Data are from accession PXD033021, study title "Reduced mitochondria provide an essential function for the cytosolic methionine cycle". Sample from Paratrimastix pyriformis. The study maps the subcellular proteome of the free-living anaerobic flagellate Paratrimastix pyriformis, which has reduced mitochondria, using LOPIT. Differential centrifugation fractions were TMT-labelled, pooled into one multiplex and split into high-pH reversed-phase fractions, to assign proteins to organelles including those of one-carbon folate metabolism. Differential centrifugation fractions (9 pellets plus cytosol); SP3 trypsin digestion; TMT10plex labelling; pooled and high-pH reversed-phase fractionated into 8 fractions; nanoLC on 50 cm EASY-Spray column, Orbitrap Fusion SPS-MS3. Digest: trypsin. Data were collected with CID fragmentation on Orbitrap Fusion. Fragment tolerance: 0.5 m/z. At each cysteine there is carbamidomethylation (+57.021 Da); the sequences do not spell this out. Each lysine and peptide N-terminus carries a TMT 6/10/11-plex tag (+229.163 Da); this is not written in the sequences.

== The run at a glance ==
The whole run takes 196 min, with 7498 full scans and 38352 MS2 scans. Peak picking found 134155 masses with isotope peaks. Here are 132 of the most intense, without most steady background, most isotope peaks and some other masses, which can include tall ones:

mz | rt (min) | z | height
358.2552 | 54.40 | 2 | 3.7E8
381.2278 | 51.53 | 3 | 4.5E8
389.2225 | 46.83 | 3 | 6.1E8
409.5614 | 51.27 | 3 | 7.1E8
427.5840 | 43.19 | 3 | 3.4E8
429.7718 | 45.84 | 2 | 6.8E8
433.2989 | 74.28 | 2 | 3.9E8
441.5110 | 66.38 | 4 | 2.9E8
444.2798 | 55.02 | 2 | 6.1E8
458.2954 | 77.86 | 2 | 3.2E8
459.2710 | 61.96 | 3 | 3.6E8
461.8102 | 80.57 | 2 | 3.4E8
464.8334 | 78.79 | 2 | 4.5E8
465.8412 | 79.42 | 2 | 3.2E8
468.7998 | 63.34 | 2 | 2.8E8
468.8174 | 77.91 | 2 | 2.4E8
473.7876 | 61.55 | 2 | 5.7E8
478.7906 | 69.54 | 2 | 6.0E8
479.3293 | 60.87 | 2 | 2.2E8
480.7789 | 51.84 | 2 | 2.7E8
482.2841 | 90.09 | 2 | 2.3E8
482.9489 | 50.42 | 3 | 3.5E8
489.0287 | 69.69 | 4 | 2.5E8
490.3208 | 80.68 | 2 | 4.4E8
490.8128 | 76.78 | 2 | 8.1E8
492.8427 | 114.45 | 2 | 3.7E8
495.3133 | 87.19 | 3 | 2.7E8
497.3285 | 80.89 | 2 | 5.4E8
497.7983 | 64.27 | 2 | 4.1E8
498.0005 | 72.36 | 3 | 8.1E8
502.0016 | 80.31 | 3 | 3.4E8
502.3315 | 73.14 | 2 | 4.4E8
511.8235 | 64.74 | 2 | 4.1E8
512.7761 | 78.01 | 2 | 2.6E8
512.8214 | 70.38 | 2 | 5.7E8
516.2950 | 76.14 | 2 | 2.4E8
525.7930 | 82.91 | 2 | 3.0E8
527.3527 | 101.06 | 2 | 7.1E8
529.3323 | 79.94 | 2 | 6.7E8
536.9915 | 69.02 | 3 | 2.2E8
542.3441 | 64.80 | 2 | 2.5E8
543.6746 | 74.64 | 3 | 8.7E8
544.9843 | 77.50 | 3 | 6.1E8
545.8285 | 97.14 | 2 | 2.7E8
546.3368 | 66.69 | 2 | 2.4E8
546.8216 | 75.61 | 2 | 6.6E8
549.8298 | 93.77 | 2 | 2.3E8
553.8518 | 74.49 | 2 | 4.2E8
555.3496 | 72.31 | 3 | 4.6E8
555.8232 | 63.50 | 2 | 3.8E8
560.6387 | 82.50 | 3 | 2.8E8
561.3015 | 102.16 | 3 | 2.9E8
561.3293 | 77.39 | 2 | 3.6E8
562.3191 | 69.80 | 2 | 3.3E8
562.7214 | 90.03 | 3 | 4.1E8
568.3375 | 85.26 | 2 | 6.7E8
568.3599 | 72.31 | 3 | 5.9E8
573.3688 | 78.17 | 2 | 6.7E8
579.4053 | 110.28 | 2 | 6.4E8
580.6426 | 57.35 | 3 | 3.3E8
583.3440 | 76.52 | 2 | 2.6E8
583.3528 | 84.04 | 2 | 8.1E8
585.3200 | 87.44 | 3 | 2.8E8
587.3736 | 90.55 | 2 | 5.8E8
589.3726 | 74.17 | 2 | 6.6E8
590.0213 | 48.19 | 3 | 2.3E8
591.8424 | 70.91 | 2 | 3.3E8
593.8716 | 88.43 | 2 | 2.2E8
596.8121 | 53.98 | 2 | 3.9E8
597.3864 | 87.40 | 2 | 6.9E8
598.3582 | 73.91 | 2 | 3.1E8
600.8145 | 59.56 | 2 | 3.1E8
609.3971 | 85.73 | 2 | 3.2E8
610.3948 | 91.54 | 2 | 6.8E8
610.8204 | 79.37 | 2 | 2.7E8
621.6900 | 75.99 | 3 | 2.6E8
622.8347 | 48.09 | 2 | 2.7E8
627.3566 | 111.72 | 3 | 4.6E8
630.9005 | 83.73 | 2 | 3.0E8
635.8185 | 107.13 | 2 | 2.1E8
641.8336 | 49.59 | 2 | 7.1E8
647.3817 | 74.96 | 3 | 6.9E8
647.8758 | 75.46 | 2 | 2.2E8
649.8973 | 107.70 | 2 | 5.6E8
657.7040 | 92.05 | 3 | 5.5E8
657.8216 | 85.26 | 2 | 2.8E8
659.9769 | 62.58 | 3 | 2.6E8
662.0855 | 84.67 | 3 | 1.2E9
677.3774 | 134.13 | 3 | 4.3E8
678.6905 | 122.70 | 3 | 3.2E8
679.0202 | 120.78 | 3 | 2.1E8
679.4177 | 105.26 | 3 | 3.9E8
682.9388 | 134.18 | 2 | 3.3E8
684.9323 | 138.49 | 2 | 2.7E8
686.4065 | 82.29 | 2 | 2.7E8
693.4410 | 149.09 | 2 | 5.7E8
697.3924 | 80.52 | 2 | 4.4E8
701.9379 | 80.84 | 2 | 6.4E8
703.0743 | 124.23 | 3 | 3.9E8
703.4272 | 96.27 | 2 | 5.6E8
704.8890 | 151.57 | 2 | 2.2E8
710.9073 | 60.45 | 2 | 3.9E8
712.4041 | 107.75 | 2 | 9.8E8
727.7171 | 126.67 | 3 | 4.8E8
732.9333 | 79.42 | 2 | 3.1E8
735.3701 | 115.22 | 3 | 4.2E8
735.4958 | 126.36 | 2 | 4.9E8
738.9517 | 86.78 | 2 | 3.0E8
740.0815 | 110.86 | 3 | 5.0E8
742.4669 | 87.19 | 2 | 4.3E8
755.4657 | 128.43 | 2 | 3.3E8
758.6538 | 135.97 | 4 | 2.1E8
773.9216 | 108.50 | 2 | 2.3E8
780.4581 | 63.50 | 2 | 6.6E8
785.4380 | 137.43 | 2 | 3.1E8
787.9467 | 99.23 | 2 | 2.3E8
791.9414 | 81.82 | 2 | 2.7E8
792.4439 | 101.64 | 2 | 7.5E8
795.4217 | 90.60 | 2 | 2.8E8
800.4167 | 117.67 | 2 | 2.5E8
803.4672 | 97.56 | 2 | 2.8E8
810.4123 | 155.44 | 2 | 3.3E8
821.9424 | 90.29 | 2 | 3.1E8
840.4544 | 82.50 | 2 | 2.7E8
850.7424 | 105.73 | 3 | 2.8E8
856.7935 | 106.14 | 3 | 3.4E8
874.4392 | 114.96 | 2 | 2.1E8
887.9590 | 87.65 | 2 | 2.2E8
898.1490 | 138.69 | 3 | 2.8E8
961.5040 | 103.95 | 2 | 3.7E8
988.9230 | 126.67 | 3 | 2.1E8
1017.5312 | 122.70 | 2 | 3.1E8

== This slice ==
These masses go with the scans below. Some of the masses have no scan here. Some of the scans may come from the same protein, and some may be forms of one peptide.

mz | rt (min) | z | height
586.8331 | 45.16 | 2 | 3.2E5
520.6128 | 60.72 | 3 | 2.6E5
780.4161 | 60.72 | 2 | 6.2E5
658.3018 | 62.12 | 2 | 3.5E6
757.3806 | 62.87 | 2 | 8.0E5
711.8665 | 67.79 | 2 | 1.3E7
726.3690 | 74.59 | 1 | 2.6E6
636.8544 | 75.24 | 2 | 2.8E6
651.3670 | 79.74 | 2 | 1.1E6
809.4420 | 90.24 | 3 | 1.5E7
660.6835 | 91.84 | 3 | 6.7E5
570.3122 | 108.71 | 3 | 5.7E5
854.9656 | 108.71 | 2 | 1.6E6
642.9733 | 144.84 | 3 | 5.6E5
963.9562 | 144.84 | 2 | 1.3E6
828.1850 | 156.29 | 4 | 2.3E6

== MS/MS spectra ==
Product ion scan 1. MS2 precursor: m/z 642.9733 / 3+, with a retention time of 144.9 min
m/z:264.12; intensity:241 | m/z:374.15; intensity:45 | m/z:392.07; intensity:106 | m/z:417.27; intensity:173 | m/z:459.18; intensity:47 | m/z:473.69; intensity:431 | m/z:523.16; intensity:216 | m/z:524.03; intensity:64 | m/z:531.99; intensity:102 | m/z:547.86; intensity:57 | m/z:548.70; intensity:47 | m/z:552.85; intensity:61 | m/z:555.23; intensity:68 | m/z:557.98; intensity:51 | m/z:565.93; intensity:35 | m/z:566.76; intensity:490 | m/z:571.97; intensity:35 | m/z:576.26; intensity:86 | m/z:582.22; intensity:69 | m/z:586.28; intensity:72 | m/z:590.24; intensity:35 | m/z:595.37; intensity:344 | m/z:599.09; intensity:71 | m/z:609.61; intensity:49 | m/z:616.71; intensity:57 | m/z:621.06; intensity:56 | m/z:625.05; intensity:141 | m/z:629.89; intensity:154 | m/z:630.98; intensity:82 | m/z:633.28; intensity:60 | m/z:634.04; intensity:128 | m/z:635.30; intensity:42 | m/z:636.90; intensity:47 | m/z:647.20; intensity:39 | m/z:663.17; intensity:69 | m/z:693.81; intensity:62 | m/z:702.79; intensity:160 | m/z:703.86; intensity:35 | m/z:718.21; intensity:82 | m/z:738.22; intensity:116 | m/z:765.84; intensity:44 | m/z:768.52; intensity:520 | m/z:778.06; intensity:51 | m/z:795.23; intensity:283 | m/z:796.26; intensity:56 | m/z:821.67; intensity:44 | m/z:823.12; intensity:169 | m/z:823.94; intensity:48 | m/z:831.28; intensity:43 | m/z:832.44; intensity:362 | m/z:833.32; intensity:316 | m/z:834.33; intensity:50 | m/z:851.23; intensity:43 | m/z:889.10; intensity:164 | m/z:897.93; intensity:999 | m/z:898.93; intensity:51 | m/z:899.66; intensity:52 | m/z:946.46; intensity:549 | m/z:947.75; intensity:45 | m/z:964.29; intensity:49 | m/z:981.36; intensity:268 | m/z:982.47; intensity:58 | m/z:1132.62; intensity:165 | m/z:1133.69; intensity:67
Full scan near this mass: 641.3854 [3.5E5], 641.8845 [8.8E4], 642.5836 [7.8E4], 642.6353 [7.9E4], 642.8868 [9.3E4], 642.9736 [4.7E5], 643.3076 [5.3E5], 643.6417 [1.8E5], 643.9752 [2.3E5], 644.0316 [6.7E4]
What each peak is: {"y2": 264.12, "y3": 392.07, "y4": 523.16, "y6": 738.22, "y7": 795.23, "y8": 981.36, "b4": 576.26, "b6²⁺": 417.27, "b7": 946.46, "b7²⁺": 473.69, "b8": 1132.62, "b8²⁺": 566.76, "b9²⁺": 595.37, "b11²⁺": 702.79, "b12²⁺": 768.52, "b13²⁺": 832.44, "b14²⁺": 897.93, "y3-H2O": 374.15, "y5-H2O": 633.28, "y8-NH3": 964.29, "b9-H2O²⁺": 586.28, "b10-H2O²⁺": 629.89, "b11-H2O²⁺": 693.81, "b14-H2O²⁺": 889.10, "y4 isotope": 524.03, "y7 isotope": 796.26, "y8 isotope": 982.47, "b8 isotope": 1133.69}
Possible peptides:
- TGTSAWLWGSQMQMN, probability 0.99
From: Uncharacterized protein (PAPYR_4271, A0ABQ8US37)

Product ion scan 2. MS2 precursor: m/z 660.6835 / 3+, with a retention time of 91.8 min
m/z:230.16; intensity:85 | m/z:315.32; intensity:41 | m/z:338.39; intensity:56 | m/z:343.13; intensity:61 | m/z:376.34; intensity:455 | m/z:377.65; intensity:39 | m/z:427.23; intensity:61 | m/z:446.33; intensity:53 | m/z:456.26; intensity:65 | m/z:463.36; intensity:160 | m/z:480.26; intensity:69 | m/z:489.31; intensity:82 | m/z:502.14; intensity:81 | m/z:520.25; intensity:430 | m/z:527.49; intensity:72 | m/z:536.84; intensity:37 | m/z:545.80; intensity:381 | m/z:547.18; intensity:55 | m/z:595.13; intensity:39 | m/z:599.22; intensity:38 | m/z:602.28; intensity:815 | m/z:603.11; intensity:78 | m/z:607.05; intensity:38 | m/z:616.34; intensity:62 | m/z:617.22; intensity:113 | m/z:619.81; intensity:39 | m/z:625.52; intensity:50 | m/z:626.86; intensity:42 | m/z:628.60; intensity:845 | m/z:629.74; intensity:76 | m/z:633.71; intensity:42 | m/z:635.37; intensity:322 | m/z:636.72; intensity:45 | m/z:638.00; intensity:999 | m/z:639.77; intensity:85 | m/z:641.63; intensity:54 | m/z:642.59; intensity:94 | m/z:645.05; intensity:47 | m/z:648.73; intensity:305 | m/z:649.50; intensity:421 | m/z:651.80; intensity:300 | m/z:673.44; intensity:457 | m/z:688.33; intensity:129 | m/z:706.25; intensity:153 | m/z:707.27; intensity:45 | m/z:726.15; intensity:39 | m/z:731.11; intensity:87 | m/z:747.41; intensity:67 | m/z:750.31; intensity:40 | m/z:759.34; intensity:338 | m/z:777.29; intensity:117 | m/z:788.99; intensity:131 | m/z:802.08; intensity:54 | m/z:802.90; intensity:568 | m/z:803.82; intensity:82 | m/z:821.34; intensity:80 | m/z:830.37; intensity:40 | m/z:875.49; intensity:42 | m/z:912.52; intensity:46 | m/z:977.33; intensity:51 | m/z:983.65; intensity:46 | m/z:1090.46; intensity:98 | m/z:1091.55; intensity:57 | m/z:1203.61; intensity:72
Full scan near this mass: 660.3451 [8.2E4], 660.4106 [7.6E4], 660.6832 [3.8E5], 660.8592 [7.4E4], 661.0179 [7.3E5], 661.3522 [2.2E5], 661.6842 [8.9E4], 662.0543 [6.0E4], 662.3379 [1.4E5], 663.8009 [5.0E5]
What each peak is: {"y1": 376.34, "y2": 463.36, "y3": 520.25, "y4": 635.37, "y5": 706.25, "y6": 777.29, "b5": 747.41, "b7": 977.33, "b7²⁺": 489.31, "b8": 1090.46, "b8²⁺": 545.80, "b9": 1203.61, "b9²⁺": 602.28, "b10²⁺": 638.00, "b11²⁺": 673.44, "b12²⁺": 731.11, "b13²⁺": 759.34, "y5-H2O": 688.33, "b6-H2O": 830.37, "b7-H2O²⁺": 480.26, "b8-H2O²⁺": 536.84, "b13-H2O²⁺": 750.31, "y8²⁺ or y3-H2O": 502.14, "y10²⁺ or y4-H2O": 617.22, "b14²⁺ or y14²⁺": 802.90, "y5 isotope": 707.27, "b8 isotope": 1091.55}
Possible peptides:
- M[Oxidation]DGPTTELIAADGSK, probability 0.99
From: Kinesin-related protein 1 (PAPYR_4179, A0ABQ8UPZ6)

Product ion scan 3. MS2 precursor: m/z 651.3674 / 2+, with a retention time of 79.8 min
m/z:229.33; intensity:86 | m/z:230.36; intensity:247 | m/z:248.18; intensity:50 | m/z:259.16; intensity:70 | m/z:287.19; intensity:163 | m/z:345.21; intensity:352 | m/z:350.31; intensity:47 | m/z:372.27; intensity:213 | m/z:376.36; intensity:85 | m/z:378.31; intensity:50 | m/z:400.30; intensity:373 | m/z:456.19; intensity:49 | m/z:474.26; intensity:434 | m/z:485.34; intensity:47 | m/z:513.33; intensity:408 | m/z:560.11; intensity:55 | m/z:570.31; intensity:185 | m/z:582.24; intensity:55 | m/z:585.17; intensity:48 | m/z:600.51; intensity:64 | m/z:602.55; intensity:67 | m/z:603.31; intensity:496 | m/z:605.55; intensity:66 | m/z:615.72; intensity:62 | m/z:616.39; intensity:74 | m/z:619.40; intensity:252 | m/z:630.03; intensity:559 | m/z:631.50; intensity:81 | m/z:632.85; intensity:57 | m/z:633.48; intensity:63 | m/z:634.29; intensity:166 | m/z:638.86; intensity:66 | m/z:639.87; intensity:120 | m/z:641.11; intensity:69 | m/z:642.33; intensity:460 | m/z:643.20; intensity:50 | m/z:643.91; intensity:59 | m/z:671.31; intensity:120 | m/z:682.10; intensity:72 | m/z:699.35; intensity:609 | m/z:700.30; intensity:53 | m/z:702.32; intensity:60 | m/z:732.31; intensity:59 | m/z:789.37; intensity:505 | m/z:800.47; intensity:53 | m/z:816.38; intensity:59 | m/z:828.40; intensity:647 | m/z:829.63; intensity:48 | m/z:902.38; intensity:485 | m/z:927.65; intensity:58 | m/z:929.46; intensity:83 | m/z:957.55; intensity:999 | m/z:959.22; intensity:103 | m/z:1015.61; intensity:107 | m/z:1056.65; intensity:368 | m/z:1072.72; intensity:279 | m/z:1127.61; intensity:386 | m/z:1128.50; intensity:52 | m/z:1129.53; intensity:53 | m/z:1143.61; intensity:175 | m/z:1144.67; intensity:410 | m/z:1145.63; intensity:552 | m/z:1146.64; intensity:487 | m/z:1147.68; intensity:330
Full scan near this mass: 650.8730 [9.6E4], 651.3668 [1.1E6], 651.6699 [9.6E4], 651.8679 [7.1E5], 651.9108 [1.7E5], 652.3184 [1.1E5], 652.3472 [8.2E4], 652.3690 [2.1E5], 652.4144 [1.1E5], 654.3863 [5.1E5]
What each peak is: {"y3": 345.21, "y4": 474.26, "y5": 603.31, "y6": 732.31, "y7": 789.37, "y8": 902.38, "y9": 1015.61, "b1": 287.19, "b2": 400.30, "b3": 513.33, "b4": 570.31, "b5": 699.35, "b6": 828.40, "b7": 957.55, "b8": 1056.65, "b9": 1127.61, "y4-H2O": 456.19, "a1": 259.16, "a2": 372.27, "a3": 485.34, "a6": 800.47, "a7": 929.46, "parent-H2O²⁺": 642.33, "b5 isotope": 700.30, "b9 isotope": 1128.50}
Possible peptides:
- GLLGEEEVAR, probability 0.99
From: Cytidylyltransferase domain protein (PAPYR_1128, A0ABQ8UXI2)

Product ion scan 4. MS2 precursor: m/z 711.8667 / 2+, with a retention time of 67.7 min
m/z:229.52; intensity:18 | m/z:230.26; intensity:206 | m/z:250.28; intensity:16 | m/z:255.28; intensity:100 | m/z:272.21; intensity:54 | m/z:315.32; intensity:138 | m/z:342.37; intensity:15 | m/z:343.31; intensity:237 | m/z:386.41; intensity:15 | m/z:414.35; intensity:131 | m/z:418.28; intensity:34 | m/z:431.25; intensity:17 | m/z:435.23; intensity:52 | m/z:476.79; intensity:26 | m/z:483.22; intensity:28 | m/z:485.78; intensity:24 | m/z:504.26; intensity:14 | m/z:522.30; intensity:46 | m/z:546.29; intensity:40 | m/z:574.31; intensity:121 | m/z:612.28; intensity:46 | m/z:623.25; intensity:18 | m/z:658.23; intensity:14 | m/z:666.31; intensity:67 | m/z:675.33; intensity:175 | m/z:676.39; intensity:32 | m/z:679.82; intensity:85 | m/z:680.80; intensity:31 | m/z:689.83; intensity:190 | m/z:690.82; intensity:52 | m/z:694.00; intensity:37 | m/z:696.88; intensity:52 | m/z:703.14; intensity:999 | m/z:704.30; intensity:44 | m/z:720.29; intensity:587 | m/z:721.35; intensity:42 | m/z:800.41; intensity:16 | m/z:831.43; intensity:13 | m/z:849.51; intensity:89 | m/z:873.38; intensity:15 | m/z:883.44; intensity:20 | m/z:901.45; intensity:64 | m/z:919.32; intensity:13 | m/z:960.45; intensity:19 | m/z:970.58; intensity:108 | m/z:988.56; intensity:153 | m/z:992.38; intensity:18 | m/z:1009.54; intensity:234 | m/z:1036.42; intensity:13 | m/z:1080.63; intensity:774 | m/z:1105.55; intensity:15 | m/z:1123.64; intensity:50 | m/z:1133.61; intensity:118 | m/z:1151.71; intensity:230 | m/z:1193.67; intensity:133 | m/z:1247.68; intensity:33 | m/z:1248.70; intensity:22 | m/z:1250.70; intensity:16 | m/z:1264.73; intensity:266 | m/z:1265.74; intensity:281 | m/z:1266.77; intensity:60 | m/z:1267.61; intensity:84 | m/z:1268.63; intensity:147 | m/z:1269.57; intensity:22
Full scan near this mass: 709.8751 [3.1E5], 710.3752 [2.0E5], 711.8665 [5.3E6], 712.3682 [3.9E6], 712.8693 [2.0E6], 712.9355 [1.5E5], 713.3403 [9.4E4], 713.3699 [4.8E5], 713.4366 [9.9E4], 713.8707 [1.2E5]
What each peak is: {"y2": 272.21, "y3": 435.23, "y4": 522.30, "y6": 720.29, "y7": 849.51, "y8": 1009.54, "y9": 1080.63, "b1": 343.31, "b2": 414.35, "b3": 574.31, "b6": 901.45, "b7": 988.56, "b8": 1151.71, "y2-NH3": 255.28, "y3-NH3": 418.28, "b6-H2O": 883.44, "b7-H2O": 970.58, "b8-H2O": 1133.61, "a1": 315.32, "a3": 546.29, "a4": 675.33, "a8": 1123.64, "parent-H2O²⁺": 703.14, "y6 isotope": 721.35}
Possible peptides:
- IACEPTSYPR, probability 0.99
From: Uncharacterized protein (PAPYR_4271, A0ABQ8US37)

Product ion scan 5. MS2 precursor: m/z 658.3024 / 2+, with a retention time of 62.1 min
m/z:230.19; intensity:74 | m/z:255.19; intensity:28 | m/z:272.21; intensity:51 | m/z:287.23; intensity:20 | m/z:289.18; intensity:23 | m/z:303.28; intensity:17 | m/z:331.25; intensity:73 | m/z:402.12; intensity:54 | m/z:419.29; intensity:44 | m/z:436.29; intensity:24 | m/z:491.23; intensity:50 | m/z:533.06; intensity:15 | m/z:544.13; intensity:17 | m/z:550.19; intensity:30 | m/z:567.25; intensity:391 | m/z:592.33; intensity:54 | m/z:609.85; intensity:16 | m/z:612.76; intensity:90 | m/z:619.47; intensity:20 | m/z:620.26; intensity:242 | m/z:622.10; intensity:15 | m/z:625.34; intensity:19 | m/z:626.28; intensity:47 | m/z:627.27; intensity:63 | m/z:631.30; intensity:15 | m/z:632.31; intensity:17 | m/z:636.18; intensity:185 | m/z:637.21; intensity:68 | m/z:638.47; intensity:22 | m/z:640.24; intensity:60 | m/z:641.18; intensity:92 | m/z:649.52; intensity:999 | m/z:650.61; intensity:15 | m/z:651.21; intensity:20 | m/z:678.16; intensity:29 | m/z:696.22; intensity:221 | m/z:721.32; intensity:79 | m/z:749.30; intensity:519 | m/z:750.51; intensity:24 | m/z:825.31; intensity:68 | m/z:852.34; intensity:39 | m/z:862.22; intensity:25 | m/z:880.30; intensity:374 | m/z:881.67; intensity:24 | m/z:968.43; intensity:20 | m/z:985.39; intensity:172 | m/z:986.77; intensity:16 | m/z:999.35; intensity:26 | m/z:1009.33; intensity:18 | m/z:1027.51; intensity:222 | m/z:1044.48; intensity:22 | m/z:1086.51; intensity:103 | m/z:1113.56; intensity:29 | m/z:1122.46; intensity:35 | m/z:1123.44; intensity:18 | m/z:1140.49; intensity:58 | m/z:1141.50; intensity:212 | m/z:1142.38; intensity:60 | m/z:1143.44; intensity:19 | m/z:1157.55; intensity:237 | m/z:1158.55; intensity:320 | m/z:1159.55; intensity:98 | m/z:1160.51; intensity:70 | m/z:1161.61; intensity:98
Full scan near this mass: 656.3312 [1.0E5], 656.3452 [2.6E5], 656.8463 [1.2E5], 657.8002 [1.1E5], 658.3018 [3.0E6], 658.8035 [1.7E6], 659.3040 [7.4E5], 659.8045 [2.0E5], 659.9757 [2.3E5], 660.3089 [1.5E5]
What each peak is: {"y2": 289.18, "y3": 436.29, "y4": 567.25, "y5": 696.22, "y6": 825.31, "y7": 985.39, "b1": 331.25, "b2": 491.23, "b3": 620.26, "b4": 749.30, "b5": 880.30, "b6": 1027.51, "b7": 1141.50, "y2-NH3": 272.21, "y4-NH3": 550.19, "a3": 592.33, "a4": 721.32, "a5": 852.34, "a7": 1113.56, "parent-H2O²⁺": 649.52, "b7 isotope": 1142.38}
Possible peptides:
- TCEEMFNR, probability 0.99
From: Kinesin-related protein 1 (PAPYR_4179, A0ABQ8UPZ6)

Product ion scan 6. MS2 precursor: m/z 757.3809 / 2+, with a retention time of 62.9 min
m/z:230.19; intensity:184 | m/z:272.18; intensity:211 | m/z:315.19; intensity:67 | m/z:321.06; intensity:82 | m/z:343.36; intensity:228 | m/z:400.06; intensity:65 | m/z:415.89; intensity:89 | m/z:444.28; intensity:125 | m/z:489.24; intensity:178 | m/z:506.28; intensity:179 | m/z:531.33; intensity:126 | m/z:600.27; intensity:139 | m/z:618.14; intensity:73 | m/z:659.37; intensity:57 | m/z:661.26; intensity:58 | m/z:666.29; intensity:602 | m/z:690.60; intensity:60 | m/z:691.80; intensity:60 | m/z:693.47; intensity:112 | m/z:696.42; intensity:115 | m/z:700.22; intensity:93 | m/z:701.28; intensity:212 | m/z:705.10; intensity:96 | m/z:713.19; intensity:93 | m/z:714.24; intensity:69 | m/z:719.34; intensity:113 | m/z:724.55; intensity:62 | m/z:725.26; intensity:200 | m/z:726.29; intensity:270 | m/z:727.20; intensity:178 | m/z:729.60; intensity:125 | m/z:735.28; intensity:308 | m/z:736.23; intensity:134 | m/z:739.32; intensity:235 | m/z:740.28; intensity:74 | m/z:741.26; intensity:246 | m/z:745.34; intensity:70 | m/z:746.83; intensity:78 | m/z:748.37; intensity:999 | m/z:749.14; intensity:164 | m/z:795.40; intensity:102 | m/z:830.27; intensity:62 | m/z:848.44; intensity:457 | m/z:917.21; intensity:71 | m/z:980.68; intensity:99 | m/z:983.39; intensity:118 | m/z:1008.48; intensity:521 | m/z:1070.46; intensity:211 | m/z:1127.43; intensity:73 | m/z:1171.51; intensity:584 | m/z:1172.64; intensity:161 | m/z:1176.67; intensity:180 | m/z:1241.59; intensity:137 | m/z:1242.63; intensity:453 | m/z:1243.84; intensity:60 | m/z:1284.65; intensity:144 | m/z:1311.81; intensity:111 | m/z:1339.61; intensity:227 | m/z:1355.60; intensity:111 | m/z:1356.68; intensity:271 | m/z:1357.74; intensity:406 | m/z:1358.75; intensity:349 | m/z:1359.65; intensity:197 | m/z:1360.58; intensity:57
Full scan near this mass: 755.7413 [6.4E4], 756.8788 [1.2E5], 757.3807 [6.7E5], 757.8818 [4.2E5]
What each peak is: {"y4": 506.28, "y5": 666.29, "y6": 795.40, "y8": 983.39, "y9": 1070.46, "y10": 1171.51, "b1": 343.36, "b2": 444.28, "b3": 531.33, "b5": 719.34, "b6": 848.44, "b7": 1008.48, "b9": 1176.67, "b10": 1339.61, "y4-NH3": 489.24, "b4-H2O": 600.27, "a1": 315.19, "parent-H2O²⁺": 748.37, "y10 isotope": 1172.64}
Possible peptides:
- LTSSTECPAYR, probability 0.99
From: Cytidylyltransferase domain protein (PAPYR_1128, A0ABQ8UXI2)

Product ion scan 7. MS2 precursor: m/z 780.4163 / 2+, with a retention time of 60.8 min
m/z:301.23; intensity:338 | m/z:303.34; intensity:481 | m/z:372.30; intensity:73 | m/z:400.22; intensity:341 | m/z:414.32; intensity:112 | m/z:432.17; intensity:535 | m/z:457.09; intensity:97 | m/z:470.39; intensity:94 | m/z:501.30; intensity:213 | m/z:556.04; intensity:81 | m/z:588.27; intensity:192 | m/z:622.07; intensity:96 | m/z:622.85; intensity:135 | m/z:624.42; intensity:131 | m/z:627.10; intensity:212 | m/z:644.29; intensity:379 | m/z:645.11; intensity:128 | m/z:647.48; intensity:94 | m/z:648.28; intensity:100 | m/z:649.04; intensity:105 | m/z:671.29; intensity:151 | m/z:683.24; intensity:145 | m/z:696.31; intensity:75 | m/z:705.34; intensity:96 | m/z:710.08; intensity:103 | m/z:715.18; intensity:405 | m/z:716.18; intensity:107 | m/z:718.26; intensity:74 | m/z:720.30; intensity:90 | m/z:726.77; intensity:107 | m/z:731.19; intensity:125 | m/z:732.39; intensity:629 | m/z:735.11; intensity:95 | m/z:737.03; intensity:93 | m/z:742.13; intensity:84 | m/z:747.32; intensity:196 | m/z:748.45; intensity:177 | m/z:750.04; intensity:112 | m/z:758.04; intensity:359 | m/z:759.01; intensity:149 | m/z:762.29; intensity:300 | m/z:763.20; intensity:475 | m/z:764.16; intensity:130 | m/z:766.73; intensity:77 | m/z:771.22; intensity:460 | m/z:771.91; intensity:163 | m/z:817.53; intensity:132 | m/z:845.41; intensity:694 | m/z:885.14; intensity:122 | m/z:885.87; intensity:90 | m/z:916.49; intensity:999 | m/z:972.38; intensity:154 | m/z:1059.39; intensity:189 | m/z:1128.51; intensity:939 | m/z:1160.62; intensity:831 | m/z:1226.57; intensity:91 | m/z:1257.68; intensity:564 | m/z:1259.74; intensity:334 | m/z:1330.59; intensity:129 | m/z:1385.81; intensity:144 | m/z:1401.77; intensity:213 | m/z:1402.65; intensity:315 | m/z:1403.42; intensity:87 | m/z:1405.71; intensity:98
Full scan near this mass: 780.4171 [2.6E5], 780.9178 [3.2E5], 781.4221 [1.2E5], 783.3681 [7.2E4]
What each peak is: {"y2": 303.34, "y3": 432.17, "y5": 644.29, "y6": 715.18, "y9": 972.38, "y10": 1059.39, "y11": 1160.62, "y12": 1259.74, "b1": 301.23, "b2": 400.22, "b3": 501.30, "b4": 588.27, "b6": 732.39, "b7": 845.41, "b8": 916.49, "b10": 1128.51, "b11": 1257.68, "b12": 1385.81, "a2": 372.30, "a5": 647.48, "parent-H2O²⁺": 771.22, "y5 isotope": 645.11, "y6 isotope": 716.18}
Possible peptides:
- AVTSSGIAPDEQR, probability 0.99
From: Uncharacterized protein (PAPYR_4271, A0ABQ8US37)

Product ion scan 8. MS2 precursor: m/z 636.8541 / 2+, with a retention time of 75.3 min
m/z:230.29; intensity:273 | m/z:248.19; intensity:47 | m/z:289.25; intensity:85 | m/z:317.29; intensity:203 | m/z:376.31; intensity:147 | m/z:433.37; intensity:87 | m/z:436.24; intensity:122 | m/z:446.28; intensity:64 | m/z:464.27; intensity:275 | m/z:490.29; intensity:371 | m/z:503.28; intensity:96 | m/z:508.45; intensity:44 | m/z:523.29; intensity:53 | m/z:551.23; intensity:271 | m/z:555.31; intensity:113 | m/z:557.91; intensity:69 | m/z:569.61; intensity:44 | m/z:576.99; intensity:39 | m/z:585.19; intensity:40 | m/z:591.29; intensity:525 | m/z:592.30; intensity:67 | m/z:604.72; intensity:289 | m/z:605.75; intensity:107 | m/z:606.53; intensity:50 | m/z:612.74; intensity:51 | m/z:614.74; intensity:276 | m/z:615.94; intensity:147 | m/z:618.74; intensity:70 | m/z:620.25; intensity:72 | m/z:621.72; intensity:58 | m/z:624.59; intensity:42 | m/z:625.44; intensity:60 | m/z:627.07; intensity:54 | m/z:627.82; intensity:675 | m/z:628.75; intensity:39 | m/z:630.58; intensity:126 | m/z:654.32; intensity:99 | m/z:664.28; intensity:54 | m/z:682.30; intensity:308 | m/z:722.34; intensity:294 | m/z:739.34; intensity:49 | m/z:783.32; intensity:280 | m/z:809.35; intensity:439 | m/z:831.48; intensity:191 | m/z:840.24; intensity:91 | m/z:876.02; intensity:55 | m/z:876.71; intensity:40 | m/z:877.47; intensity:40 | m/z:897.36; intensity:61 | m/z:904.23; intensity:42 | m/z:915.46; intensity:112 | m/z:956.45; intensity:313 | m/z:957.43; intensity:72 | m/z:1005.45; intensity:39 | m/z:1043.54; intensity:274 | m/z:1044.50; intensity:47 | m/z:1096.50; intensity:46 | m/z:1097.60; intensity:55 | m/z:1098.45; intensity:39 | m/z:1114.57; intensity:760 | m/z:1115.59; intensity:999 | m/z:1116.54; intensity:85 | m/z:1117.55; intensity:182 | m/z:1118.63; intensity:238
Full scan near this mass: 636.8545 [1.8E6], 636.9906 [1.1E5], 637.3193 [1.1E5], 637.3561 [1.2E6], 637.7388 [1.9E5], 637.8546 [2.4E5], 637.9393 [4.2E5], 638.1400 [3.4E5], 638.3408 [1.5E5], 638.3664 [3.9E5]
What each peak is: {"y1": 376.31, "y2": 433.37, "y3": 490.29, "y4": 591.29, "y5": 722.34, "y6": 809.35, "y7": 956.45, "b1": 317.29, "b2": 464.27, "b3": 551.23, "b4": 682.30, "b5": 783.32, "b6": 840.24, "b7": 897.36, "b2-H2O": 446.28, "b4-H2O": 664.28, "a1": 289.25, "a2": 436.24, "a3": 523.29, "a4": 654.32, "parent-H2O²⁺": 627.82, "y4 isotope": 592.30, "y7 isotope": 957.43}
Possible peptides:
- SFSMTGGK, probability 0.99
From: Kinesin-related protein 1 (PAPYR_4179, A0ABQ8UPZ6)

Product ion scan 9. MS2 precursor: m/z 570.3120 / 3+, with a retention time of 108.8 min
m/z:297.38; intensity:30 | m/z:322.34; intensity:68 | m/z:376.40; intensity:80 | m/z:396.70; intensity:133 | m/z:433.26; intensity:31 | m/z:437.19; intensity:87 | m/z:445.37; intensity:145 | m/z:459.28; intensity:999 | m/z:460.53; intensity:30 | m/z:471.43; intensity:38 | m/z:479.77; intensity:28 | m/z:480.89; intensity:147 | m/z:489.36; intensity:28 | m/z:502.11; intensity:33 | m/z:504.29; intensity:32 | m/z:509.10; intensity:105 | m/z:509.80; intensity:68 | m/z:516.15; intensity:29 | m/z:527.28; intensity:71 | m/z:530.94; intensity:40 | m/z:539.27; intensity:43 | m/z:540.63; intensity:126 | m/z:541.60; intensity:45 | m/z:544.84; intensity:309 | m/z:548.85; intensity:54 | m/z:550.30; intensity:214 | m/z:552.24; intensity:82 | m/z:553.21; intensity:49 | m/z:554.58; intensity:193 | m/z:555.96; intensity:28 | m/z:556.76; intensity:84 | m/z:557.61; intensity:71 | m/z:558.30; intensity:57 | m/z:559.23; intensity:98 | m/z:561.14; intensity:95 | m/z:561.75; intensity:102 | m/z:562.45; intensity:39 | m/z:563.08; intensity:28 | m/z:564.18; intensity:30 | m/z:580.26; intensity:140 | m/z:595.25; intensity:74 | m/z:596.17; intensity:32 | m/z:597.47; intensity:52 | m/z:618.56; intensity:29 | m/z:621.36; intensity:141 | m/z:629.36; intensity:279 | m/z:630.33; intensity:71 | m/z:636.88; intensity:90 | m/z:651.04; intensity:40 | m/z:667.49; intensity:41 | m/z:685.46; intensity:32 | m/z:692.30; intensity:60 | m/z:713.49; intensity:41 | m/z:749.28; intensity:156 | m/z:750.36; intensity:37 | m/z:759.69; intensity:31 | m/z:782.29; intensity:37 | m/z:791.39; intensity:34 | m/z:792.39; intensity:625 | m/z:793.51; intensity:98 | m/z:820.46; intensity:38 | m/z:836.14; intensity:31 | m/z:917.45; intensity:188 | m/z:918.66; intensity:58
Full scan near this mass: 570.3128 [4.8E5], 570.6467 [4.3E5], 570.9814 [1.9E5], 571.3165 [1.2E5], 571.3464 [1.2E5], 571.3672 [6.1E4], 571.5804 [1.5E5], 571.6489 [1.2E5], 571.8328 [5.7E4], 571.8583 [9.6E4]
What each peak is: {"y3": 437.19, "y4": 550.30, "y5": 621.36, "y6": 692.30, "y7": 749.28, "y8": 820.46, "y9": 917.45, "y9²⁺": 459.28, "y10²⁺": 540.63, "y11²⁺": 597.47, "b4": 629.36, "b5": 792.39, "b5²⁺": 396.70, "b6²⁺": 445.37, "b7²⁺": 480.89, "b9²⁺": 544.84, "b10²⁺": 580.26, "b11²⁺": 636.88, "b4 isotope": 630.33, "y7 isotope": 750.36, "b5 isotope": 793.51}
Possible peptides:
- QASLYPAGAAIDFR, probability 0.99
From: Uncharacterized protein (PAPYR_4271, A0ABQ8US37)

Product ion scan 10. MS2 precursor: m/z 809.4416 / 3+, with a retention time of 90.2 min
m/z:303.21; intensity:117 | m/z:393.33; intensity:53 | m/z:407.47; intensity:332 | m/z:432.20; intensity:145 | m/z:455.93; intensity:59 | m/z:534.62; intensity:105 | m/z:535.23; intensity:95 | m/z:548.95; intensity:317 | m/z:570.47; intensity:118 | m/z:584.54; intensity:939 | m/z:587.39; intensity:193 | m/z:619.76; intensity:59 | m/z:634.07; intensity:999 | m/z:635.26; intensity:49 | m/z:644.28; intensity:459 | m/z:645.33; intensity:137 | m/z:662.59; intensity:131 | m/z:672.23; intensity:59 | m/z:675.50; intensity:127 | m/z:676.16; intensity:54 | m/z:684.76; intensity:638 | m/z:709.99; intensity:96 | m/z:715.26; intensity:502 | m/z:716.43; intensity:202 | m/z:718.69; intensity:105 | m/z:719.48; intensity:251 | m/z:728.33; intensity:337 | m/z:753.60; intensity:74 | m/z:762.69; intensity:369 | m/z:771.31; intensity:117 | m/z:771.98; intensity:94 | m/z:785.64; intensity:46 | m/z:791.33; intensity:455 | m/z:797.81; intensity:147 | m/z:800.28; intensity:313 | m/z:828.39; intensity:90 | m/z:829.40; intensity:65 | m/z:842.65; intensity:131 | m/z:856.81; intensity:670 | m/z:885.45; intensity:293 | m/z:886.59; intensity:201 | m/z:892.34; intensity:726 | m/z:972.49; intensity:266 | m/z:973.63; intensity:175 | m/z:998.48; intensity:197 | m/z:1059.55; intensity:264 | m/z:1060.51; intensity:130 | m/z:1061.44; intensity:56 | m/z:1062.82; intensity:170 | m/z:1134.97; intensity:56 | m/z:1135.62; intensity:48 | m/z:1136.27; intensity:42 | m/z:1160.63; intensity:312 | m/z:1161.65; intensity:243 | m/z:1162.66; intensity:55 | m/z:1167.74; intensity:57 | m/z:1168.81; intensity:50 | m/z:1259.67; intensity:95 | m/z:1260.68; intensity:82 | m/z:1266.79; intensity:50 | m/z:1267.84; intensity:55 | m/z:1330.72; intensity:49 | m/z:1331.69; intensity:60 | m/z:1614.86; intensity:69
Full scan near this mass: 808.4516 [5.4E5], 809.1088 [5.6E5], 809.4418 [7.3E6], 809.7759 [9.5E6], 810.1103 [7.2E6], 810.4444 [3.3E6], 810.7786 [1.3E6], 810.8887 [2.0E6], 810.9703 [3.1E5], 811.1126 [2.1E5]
Against scan 7, this peptide measures about 866.48 Da heavier. Shared peaks include that scan's y2, y3, y5, y6, y9, y10, y11 and y12. Shifted by that mass: scan 7's b1 to 1167.74 (b6 here), b2 to 1266.79 (b7 here).
What each peak is: {"y2": 303.21, "y3": 432.20, "y5": 644.28, "y6": 715.26, "y7": 828.39, "y8": 885.45, "y9": 972.49, "y10": 1059.55, "y11": 1160.63, "y12": 1259.67, "y13": 1330.72, "b1": 587.39, "b3²⁺": 407.47, "b4²⁺": 455.93, "b5²⁺": 548.95, "b6": 1167.74, "b6²⁺": 584.54, "b7": 1266.79, "b7²⁺": 634.07, "b8²⁺": 684.76, "b9²⁺": 728.33, "b10²⁺": 771.31, "b11²⁺": 800.28, "b12²⁺": 856.81, "b13²⁺": 892.34, "b15²⁺": 998.48, "b16²⁺": 1062.82, "b10-H2O²⁺": 762.69, "a3": 785.64, "y5 isotope": 645.33, "y6 isotope": 716.43, "y8 isotope": 886.59, "y9 isotope": 973.63, "y10 isotope": 1060.51, "y11 isotope": 1161.65, "b6 isotope": 1168.81, "y12 isotope": 1260.68}
Possible peptides:
- KPEPWAVTSSGIAPDEQR, probability 0.99
From: Uncharacterized protein (PAPYR_4271, A0ABQ8US37)

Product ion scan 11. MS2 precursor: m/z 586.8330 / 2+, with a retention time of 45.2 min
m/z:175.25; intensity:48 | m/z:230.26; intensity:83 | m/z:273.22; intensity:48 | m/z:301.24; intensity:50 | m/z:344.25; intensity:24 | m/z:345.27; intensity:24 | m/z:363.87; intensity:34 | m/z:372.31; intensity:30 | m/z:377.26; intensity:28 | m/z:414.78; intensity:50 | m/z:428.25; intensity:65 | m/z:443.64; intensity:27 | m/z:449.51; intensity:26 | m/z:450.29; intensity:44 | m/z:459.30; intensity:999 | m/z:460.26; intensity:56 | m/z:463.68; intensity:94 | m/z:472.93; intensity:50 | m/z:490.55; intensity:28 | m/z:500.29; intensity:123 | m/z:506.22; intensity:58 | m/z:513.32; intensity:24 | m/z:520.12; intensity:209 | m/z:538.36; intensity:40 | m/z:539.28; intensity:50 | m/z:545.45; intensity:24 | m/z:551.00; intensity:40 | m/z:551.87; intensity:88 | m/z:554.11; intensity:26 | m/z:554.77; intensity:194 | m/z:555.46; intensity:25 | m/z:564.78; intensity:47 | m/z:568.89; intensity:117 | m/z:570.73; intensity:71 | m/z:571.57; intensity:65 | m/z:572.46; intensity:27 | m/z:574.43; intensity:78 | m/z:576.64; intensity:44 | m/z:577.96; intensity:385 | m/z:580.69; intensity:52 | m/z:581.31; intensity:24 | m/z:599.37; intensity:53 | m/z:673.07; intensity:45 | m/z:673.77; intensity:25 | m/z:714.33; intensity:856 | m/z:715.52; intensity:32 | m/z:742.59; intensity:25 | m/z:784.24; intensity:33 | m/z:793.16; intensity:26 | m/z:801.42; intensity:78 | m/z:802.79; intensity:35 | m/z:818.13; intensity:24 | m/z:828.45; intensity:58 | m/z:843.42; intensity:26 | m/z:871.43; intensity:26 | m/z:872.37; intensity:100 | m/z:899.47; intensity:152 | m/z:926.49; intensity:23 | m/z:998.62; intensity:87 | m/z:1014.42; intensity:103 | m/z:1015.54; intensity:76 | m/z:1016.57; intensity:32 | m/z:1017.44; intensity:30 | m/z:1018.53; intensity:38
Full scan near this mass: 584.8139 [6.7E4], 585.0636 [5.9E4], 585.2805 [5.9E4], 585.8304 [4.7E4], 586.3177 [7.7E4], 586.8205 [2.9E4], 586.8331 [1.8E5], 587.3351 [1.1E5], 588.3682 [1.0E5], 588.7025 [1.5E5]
What each peak is: {"y1": 175.25, "y3": 345.27, "y5": 459.30, "y5²⁺": 230.26, "y8": 801.42, "y9": 872.37, "b1": 301.24, "b2": 372.31, "b3": 500.29, "b4": 599.37, "b5": 714.33, "b7": 828.45, "b8": 899.47, "b9": 998.62, "b4-H2O": 581.31, "a1": 273.22, "a2": 344.25, "a8": 871.43, "parent-H2O²⁺": 577.96, "y5 isotope": 460.26, "b5 isotope": 715.52}
Possible peptides:
- AAQVDGGAVR, probability 0.99
From: Transmembrane protein 62 (PAPYR_1672, A0ABQ8US61)

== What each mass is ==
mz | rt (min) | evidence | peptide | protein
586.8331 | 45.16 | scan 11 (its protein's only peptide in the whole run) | AAQVDGGAVR | Transmembrane protein 62 (A0ABQ8US61) (rests on one peptide)
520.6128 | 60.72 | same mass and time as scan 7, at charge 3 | AVTSSGIAPDEQR | Uncharacterized protein (A0ABQ8US37)
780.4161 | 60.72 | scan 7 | AVTSSGIAPDEQR | Uncharacterized protein (A0ABQ8US37)
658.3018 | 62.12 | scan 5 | TCEEMFNR | Kinesin-related protein 1 (A0ABQ8UPZ6)
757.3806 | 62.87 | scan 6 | LTSSTECPAYR | Cytidylyltransferase domain protein (A0ABQ8UXI2)
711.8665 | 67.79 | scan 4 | IACEPTSYPR | Uncharacterized protein (A0ABQ8US37)
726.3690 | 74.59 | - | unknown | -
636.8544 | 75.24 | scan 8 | SFSMTGGK | Kinesin-related protein 1 (A0ABQ8UPZ6)
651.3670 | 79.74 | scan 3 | GLLGEEEVAR | Cytidylyltransferase domain protein (A0ABQ8UXI2)
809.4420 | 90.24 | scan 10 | KPEPWAVTSSGIAPDEQR | Uncharacterized protein (A0ABQ8US37)
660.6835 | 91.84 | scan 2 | M[Oxidation]DGPTTELIAADGSK | Kinesin-related protein 1 (A0ABQ8UPZ6)
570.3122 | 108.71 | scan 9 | QASLYPAGAAIDFR | Uncharacterized protein (A0ABQ8US37)
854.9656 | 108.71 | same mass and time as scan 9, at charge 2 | QASLYPAGAAIDFR | Uncharacterized protein (A0ABQ8US37)
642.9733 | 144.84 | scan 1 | TGTSAWLWGSQMQMN | Uncharacterized protein (A0ABQ8US37)
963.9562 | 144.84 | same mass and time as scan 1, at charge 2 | TGTSAWLWGSQMQMN | Uncharacterized protein (A0ABQ8US37)
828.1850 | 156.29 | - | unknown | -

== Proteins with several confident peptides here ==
- Scans 1, 4, 7, 9 and 10: 5 peptides of Uncharacterized protein (PAPYR_4271, A0ABQ8US37). These scans cover residues 54-67, 99-113, 172-189 and 238-247 of its 447 residues.
- Scans 2, 5 and 8: 3 peptides of Kinesin-related protein 1 (PAPYR_4179, A0ABQ8UPZ6). These scans cover residues 29-43, 99-106 and 117-124 of its 584 residues.
- Scans 3 and 6: 2 peptides of Cytidylyltransferase domain protein (PAPYR_1128, A0ABQ8UXI2). These scans cover residues 264-273 and 641-651 of its 885 residues.